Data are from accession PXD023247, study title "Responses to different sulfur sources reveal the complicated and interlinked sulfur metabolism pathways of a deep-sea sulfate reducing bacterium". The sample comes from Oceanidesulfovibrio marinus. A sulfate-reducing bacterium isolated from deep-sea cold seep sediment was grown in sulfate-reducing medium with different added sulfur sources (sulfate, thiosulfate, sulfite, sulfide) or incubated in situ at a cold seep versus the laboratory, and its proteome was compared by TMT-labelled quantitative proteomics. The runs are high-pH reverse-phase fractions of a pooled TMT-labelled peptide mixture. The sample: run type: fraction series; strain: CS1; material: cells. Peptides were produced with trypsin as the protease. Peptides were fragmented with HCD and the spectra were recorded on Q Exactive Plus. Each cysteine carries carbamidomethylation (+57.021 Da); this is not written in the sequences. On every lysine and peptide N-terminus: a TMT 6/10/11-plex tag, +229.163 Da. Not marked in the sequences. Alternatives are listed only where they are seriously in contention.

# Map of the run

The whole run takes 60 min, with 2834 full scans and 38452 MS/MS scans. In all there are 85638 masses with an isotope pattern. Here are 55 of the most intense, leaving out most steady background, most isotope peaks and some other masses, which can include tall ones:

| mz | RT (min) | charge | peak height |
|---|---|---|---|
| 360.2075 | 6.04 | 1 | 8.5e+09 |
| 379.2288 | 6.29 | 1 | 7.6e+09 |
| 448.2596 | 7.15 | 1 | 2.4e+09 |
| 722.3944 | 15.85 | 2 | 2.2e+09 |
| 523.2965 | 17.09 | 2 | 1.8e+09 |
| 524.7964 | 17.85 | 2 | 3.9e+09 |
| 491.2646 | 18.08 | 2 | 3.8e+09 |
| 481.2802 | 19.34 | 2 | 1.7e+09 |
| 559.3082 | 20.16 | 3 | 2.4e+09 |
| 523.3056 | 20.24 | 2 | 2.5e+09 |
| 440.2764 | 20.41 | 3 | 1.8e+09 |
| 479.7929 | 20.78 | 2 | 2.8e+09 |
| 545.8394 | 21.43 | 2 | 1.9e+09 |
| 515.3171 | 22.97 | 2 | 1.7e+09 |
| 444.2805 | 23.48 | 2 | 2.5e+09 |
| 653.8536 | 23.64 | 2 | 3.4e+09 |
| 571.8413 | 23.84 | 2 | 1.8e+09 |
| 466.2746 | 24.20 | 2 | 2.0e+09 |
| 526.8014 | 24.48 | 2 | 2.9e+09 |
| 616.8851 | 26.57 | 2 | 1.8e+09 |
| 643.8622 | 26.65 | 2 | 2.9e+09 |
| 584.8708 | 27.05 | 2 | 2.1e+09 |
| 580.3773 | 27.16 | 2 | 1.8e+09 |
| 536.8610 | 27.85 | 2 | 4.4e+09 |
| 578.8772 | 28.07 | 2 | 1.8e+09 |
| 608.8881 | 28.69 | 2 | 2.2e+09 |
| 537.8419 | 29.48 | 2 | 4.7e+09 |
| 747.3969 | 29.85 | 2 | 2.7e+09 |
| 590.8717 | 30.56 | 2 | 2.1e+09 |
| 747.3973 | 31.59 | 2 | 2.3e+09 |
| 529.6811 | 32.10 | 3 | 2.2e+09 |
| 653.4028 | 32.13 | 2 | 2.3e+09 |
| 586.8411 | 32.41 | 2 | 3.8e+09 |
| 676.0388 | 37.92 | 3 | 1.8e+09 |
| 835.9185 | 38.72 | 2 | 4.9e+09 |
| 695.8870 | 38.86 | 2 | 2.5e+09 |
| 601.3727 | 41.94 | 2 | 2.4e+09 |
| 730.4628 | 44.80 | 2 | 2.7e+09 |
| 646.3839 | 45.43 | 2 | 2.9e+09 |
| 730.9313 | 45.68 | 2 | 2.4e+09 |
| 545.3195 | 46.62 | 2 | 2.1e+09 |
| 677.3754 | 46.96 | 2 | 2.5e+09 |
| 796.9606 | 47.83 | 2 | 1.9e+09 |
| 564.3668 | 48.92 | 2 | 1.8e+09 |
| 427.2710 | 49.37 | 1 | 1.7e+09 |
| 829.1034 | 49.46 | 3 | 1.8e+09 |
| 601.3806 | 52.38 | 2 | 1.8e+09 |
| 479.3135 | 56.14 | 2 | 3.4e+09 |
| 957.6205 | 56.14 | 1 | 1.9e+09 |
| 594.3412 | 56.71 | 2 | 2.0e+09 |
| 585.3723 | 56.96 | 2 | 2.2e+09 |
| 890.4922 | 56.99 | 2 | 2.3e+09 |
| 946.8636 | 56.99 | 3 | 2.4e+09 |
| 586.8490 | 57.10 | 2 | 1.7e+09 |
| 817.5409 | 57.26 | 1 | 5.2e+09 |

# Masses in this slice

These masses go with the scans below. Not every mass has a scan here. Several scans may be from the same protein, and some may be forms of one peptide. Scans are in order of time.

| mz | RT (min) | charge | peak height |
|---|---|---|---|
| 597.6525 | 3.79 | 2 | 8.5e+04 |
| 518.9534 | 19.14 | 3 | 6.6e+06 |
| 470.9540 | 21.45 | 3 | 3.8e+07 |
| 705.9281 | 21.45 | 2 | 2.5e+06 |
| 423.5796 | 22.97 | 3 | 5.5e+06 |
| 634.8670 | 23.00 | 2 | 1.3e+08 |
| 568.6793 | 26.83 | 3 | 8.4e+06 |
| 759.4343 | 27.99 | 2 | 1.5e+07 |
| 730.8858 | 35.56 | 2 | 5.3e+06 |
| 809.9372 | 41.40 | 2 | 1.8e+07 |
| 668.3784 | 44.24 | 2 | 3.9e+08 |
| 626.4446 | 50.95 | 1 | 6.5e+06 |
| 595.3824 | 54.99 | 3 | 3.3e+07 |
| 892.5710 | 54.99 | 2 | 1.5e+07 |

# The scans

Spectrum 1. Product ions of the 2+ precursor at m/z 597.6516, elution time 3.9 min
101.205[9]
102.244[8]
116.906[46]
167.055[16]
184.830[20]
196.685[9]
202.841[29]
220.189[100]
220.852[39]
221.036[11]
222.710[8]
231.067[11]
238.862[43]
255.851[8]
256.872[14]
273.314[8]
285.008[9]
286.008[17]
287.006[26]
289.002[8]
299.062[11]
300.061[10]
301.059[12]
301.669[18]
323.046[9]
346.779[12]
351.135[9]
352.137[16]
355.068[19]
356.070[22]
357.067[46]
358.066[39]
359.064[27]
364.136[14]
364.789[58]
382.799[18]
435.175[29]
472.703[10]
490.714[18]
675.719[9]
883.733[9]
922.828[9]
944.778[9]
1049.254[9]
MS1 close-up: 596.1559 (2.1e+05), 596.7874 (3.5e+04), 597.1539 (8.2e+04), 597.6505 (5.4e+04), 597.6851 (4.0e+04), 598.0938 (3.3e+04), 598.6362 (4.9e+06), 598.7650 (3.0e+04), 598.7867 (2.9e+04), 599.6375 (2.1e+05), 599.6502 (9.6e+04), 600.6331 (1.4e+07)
Assigned peaks: none made
Rank 1: none found

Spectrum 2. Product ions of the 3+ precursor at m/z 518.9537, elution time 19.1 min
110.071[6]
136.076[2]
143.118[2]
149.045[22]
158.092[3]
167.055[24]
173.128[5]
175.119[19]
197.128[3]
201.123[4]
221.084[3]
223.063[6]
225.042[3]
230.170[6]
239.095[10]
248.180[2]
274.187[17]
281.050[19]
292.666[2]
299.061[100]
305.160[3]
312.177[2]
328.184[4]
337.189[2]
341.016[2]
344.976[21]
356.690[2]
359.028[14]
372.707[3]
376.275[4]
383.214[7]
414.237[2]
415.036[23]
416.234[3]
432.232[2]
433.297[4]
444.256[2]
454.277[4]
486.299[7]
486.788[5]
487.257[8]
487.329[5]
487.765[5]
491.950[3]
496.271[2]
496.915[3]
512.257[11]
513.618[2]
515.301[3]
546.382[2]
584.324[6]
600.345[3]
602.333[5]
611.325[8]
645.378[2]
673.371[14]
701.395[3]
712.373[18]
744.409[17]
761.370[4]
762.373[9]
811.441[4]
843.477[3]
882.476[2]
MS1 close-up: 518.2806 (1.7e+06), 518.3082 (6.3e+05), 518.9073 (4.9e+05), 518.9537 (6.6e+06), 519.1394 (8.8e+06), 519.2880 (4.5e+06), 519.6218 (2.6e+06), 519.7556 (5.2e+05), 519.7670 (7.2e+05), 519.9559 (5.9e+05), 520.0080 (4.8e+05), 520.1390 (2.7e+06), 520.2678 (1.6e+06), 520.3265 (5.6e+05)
Assigned peaks: {"y1": 175.119, "y2": 312.177, "y3": 383.214, "y4": 512.257, "y5": 611.325, "y6": 712.373, "y6++": 356.690, "y7": 811.441, "y8": 882.476, "b2": 416.234, "b3": 515.301, "b4": 602.333, "b5": 673.371, "b6": 744.409, "b7": 843.477, "y1-NH3": 158.092, "b4-H2O": 584.324, "a5": 645.378, "Imm-H": 110.071, "cleaved tag": 230.170}
Rank 1: GEVSAAVTVEAHR (very strong, 99%)
Protein: Large ribosomal subunit protein uL15 (rplO, A0A6P1ZGD1)

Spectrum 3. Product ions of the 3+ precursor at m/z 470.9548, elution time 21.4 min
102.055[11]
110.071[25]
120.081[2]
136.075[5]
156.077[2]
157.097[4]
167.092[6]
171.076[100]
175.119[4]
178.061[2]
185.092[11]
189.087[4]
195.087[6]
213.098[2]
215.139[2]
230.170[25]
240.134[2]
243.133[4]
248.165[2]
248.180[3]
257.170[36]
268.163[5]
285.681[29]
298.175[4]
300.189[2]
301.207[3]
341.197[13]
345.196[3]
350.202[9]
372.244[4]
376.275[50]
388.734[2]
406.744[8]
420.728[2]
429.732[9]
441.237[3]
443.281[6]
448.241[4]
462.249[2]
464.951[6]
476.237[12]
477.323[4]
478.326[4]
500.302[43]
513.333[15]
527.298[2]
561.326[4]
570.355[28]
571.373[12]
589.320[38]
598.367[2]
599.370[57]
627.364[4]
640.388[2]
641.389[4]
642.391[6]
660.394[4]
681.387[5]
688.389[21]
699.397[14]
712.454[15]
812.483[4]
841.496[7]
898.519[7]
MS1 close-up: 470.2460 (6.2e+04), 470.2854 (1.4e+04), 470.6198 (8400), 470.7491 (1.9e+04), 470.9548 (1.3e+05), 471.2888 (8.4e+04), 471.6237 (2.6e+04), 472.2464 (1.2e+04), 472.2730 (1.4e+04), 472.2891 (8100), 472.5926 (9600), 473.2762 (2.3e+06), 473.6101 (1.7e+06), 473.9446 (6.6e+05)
Assigned peaks: {"y1": 376.275, "y2": 513.333, "y2++": 257.170, "y3": 570.355, "y3++": 285.681, "y4": 699.397, "y4++": 350.202, "y5": 812.483, "y5++": 406.744, "b1": 301.207, "b2": 372.244, "b3": 443.281, "b4": 500.302, "b5": 599.370, "b6": 712.454, "b7": 841.496, "b8": 898.519, "y4-H2O": 681.387, "y4-H2O++": 341.197, "a5": 571.373, "precursor-H2O+++": 464.951, "GV internal": 157.097, "GH-CO internal": 167.092, "GH internal": 195.087, "LE-CO internal": 215.139, "LE internal": 243.133, "Imm-E": 102.055, "Imm-H": 110.071, "cleaved tag": 230.170}
Rank 1: AAAGVLEGHK (very strong, 99%)
Protein: DJ-1/PfpI family protein (E8L03_12615, A0ABX6NGM7)

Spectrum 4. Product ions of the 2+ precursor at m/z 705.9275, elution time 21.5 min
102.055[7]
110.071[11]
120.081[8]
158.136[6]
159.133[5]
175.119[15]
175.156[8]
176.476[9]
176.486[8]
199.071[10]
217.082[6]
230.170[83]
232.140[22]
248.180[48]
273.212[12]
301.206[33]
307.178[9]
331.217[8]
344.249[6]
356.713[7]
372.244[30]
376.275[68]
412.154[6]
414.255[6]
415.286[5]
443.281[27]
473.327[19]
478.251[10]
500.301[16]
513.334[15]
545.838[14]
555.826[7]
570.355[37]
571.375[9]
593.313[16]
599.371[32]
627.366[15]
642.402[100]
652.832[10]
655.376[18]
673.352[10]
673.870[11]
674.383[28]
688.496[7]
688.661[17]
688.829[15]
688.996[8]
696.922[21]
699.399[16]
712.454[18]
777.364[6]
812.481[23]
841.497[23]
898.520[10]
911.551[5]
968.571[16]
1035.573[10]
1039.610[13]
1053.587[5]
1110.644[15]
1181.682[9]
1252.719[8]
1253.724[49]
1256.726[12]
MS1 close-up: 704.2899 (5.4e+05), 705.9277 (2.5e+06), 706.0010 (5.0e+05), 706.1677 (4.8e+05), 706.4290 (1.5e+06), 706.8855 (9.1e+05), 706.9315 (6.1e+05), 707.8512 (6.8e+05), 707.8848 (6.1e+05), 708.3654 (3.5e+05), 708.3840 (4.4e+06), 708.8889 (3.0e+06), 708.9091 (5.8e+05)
Same neutral mass as scan 3, at another charge and at about the same time. Recurring here: scan 3's b6, b7, b8, y1, y2, y3, y4 and y5.
Assigned peaks: {"y1": 376.275, "y2": 513.334, "y3": 570.355, "y4": 699.399, "y5": 812.481, "y6": 911.551, "y7": 968.571, "y8": 1039.610, "y9": 1110.644, "y9++": 555.826, "b1": 301.206, "b2": 372.244, "b3": 443.281, "b4": 500.301, "b5": 599.371, "b6": 712.454, "b7": 841.497, "b8": 898.520, "b9": 1035.573, "a1": 273.212, "a2": 344.249, "a3": 415.286, "a5": 571.375, "precursor-H2O++": 696.922, "Imm-E": 102.055, "Imm-H": 110.071, "cleaved tag": 230.170}
Rank 1: AAAGVLEGHK (very strong, 99%)
Protein: DJ-1/PfpI family protein (E8L03_12615, A0ABX6NGM7)

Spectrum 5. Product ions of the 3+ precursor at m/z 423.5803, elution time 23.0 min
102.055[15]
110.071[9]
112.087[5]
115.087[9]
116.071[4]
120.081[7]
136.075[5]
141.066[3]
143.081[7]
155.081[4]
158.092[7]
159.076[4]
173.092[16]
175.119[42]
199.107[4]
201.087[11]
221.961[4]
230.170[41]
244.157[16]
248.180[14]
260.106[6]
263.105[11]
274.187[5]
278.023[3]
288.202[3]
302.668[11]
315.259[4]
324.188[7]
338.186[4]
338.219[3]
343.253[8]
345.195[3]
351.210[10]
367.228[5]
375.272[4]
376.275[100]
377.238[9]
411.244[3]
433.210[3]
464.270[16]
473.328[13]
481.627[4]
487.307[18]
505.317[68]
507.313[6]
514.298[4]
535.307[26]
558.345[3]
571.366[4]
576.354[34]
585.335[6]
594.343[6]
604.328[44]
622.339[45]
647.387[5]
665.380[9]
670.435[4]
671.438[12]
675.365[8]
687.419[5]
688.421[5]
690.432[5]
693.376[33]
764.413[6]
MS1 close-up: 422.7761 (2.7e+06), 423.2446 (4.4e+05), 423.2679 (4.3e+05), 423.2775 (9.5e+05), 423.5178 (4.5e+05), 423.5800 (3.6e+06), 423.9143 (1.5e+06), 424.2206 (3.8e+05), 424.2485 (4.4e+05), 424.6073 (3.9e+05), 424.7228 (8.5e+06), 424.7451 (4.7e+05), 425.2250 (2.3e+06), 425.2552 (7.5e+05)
Assigned peaks: {"y1": 376.275, "y2": 505.317, "y3": 576.354, "y4": 647.387, "b1": 377.238, "b2": 464.270, "b3": 535.307, "b4": 622.339, "b5": 693.376, "b6": 764.413, "y2-H2O": 487.307, "y2-H2O++": 244.157, "y3-H2O": 558.345, "b4-H2O": 604.328, "b5-H2O": 675.365, "a3": 507.313, "a4": 594.343, "a5": 665.380, "AA-CO internal": 115.087, "SA-H2O internal": 141.066, "AA internal": 143.081, "SA internal": 159.076, "AE-CO internal": 173.092, "AE internal": 201.087, "Imm-E": 102.055, "Imm-F": 120.081, "cleaved tag": 230.170}
Rank 1: FSASAAEK (very strong, 99%)
Protein: Large ribosomal subunit protein uL15 (rplO, A0A6P1ZGD1)

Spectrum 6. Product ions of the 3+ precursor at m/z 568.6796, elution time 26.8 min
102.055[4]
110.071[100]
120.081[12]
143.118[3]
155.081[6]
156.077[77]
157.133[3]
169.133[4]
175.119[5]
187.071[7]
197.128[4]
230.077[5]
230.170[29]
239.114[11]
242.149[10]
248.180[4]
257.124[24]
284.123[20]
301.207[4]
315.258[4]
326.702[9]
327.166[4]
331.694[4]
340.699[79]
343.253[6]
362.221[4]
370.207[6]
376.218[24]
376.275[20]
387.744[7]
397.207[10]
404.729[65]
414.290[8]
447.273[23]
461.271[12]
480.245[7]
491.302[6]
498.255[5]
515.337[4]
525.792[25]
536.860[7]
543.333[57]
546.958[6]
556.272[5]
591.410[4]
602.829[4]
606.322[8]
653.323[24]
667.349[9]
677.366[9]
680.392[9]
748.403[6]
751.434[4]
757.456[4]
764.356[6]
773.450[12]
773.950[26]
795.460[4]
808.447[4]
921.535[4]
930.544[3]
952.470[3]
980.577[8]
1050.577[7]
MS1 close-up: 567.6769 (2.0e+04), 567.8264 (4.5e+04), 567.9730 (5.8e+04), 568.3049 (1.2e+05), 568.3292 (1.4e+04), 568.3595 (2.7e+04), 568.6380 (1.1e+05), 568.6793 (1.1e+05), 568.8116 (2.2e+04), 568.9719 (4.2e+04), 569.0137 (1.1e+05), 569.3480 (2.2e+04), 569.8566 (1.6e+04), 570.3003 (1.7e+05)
Assigned peaks: {"y1": 376.275, "y6": 930.544, "b5++": 387.744, "b5-NH3": 757.456, "Imm-E": 102.055, "Imm-F": 120.081, "cleaved tag": 230.170}
Rank 1: GAFIRPVQTEK (weak, 60%)
Protein: SPOR domain-containing protein (DQK91_03100, A0A6P1ZKP9), if the peptide is right

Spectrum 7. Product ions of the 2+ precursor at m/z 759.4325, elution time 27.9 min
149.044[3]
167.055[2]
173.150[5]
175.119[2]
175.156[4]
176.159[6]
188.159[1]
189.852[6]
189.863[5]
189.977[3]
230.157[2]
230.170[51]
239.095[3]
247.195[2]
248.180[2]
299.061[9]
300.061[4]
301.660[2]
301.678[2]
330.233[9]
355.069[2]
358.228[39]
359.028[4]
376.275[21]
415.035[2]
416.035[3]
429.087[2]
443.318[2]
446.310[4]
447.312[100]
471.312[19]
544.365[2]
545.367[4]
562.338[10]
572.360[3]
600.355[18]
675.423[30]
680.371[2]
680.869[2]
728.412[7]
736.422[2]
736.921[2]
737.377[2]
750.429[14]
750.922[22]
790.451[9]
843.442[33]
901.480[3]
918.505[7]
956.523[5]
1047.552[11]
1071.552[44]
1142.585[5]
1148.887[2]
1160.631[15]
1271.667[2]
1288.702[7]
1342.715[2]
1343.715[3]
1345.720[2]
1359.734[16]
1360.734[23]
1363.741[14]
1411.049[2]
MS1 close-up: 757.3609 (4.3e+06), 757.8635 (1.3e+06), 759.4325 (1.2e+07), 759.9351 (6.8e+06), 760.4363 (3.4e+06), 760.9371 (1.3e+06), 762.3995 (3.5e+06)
Assigned peaks: {"y1": 376.275, "y2": 447.312, "y3": 562.338, "y4": 675.423, "y5": 790.451, "y6": 918.505, "y7": 1047.552, "y8": 1160.631, "b1": 358.228, "b2": 471.312, "b3": 600.355, "b4": 728.412, "b5": 843.442, "b6": 956.523, "b7": 1071.552, "b8": 1142.585, "y6-NH3": 901.480, "a1": 330.233, "a2": 443.318, "a3": 572.360, "precursor-H2O++": 750.429, "precursor-NH3++": 750.922, "cleaved tag": 230.170}
Rank 1: QLEQDLDAK (very strong, 99%)
Protein: Flagellar motility protein MotE, a chaperone for MotC folding (E8L03_14140, A0ABX6NIM1)

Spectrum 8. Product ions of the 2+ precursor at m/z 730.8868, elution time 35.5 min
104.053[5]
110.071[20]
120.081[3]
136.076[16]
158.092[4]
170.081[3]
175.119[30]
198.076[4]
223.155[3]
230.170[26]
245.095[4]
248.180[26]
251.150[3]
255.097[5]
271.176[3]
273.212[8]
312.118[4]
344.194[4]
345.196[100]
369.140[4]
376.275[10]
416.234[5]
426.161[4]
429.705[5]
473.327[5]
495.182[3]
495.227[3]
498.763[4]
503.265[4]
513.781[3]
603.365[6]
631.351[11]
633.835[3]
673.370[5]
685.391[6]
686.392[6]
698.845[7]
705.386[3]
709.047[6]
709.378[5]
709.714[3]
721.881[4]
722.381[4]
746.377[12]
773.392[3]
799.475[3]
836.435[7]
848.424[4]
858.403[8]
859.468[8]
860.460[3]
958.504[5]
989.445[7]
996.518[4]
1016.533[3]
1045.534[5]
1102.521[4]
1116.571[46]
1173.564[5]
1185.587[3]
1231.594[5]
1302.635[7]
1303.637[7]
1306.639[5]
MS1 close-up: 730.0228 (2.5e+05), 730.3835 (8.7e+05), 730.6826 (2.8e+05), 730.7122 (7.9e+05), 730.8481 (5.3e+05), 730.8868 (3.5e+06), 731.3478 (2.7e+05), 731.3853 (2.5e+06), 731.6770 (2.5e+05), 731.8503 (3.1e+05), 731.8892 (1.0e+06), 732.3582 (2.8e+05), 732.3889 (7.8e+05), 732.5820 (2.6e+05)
Assigned peaks: {"y1": 175.119, "y5": 603.365, "y8": 958.504, "y9": 1045.534, "y10": 1116.571, "b1": 345.196, "b2": 416.234, "b3": 503.265, "b6": 858.403, "b7": 989.445, "b8": 1102.521, "b9": 1173.564, "y1-NH3": 158.092, "y2-NH3": 271.176, "precursor-H2O++": 721.881, "Imm-M": 104.053, "cleaved tag": 230.170, "precursor-H2O++ iso1": 722.381}
Rank 1: N(deam)ASPEEMIAIR (very strong, 99%)
Protein: Lactate utilization protein (E8L03_04905, A0ABX6NFD5)

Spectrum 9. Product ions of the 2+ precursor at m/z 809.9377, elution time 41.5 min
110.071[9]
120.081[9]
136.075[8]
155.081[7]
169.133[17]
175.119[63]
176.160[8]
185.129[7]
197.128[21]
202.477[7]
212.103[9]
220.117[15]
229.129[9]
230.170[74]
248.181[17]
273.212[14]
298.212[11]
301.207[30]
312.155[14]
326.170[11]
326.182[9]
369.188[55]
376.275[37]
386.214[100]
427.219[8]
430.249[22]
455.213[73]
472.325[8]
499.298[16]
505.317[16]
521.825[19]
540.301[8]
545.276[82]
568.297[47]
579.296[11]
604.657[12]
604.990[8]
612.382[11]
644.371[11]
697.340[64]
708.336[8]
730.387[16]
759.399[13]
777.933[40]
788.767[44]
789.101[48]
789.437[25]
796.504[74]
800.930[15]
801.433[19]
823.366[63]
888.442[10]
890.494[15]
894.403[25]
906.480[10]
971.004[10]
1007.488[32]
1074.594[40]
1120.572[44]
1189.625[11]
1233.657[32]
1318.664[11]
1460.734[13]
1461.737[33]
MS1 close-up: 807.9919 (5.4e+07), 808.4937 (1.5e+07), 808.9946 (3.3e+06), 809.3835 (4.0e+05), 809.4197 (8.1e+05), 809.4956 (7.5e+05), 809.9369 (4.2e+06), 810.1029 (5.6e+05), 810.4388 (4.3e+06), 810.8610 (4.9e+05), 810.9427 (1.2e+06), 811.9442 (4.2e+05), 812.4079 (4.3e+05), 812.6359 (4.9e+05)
Assigned peaks: {"y1": 175.119, "y4": 386.214, "y5": 499.298, "y6": 612.382, "y8": 796.504, "y10": 1074.594, "y11": 1189.625, "y12": 1318.664, "b1": 301.207, "b2": 430.249, "b3": 545.276, "b4": 708.336, "b5": 823.366, "b6": 894.403, "b7": 1007.488, "b8": 1120.572, "b9": 1233.657, "y4-NH3": 369.188, "a1": 273.212, "precursor-H2O++": 800.930, "PG internal": 155.081, "AL internal": 185.129, "PGG internal": 212.103, "ALL internal": 298.212, "Imm-Y": 136.075, "cleaved tag": 230.170, "precursor-H2O++ iso1": 801.433}
Rank 1: AEDYDALLIPGGR (very strong, 99%)
Protein: DJ-1/PfpI family protein (E8L03_12615, A0ABX6NGM7)

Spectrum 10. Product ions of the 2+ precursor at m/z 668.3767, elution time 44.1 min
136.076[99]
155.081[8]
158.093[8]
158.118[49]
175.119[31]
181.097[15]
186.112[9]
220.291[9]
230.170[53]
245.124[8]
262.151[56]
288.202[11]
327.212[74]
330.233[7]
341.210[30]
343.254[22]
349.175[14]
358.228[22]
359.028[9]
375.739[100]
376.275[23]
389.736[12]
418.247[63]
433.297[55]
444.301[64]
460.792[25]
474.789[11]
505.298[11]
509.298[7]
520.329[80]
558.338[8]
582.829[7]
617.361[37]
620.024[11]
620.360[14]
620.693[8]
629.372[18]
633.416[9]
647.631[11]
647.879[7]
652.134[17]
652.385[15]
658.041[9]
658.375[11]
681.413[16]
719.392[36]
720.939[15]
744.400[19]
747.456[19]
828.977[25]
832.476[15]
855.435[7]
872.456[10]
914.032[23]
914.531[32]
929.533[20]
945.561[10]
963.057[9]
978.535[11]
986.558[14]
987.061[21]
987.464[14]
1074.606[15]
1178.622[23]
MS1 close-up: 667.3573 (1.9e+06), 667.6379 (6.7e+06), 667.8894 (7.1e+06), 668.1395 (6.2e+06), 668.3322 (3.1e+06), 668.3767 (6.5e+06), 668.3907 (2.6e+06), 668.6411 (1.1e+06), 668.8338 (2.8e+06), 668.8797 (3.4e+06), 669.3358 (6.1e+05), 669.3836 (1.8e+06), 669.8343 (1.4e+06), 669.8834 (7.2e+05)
Assigned peaks: {"y1": 175.119, "y2": 262.151, "y5": 617.361, "b1": 358.228, "b2": 505.298, "b4": 719.392, "b5": 832.476, "b6": 945.561, "b7": 1074.606, "y1-NH3": 158.093, "y2-NH3": 245.124, "a1": 330.233, "cleaved tag": 230.170}
Rank 1: QFVDLLESR (very strong, 99%)
Protein: DJ-1/PfpI family protein (E8L03_12615, A0ABX6NGM7)

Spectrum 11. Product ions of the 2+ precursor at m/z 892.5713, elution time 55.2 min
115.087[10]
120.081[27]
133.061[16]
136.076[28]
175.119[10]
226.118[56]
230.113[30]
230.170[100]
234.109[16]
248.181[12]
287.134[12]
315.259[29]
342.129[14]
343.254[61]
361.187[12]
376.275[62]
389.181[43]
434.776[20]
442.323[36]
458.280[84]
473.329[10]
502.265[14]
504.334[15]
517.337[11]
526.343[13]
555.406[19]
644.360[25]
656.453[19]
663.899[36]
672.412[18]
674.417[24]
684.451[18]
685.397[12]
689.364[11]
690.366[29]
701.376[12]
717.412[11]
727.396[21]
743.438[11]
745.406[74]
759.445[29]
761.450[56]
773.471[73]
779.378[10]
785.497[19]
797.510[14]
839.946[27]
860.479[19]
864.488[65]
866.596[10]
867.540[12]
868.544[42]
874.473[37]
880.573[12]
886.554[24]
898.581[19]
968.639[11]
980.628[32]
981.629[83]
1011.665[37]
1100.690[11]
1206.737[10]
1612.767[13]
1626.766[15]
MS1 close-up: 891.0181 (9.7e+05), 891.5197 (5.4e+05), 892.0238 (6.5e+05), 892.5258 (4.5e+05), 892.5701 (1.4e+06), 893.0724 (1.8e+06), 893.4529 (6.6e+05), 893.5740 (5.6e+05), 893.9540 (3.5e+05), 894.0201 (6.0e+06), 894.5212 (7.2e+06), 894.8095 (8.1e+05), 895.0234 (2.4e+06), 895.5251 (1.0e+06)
Assigned peaks: {"y1": 376.275, "y3": 504.334, "y6": 773.471, "y7": 886.554, "y9": 1100.690, "b1": 343.254, "b2": 442.323, "b3": 555.406, "b4": 684.451, "b5": 785.497, "b6": 898.581, "b7": 1011.665, "y7-H2O": 868.544, "y7-H2O++": 434.776, "y8-H2O": 981.629, "b6-H2O": 880.573, "a1": 315.259, "a4": 656.453, "ATG internal": 230.113, "cleaved tag": 230.170}
Rank 1: LVLETILPATGAK (very strong, 99%)
Protein: Lactate utilization protein (E8L03_04905, A0ABX6NFD5)

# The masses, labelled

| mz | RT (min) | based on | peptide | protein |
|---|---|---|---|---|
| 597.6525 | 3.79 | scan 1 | unknown | - |
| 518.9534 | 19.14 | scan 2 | GEVSAAVTVEAHR | rplO |
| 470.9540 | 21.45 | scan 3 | AAAGVLEGHK | DJ-1/PfpI family protein (A0ABX6NGM7) |
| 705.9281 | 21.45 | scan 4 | AAAGVLEGHK | DJ-1/PfpI family protein (A0ABX6NGM7) |
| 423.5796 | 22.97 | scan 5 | FSASAAEK | rplO |
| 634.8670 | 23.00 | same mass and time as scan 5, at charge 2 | FSASAAEK | rplO |
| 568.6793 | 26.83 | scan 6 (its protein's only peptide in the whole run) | GAFIRPVQTEK (uncertain) | SPOR domain-containing protein (A0A6P1ZKP9), if the peptide is right (rests on one peptide) |
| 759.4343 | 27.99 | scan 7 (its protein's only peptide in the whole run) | QLEQDLDAK | Flagellar motility protein MotE, a chaperone for MotC folding (A0ABX6NIM1) (rests on one peptide) |
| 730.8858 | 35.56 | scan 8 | N(deam)ASPEEMIAIR | Lactate utilization protein (A0ABX6NFD5) |
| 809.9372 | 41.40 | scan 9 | AEDYDALLIPGGR | DJ-1/PfpI family protein (A0ABX6NGM7) |
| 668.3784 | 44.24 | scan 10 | QFVDLLESR | DJ-1/PfpI family protein (A0ABX6NGM7) |
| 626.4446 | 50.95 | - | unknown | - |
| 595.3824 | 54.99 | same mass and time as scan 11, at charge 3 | LVLETILPATGAK | Lactate utilization protein (A0ABX6NFD5) |
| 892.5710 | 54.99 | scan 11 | LVLETILPATGAK | Lactate utilization protein (A0ABX6NFD5) |

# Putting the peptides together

- Scans 2 and 5: 2 peptides of Large ribosomal subunit protein uL15 (rplO, A0A6P1ZGD1). These scans cover residues 115-135 of its 161 residues.
- Scans 3, 4, 9 and 10: 3 peptides of DJ-1/PfpI family protein (E8L03_12615, A0ABX6NGM7). These scans cover residues 77-89, 125-134 and 181-189 of its 189 residues.
- Scans 8 and 11: 2 peptides of Lactate utilization protein (E8L03_04905, A0ABX6NFD5). These scans cover residues 39-51 and 85-95 of its 217 residues.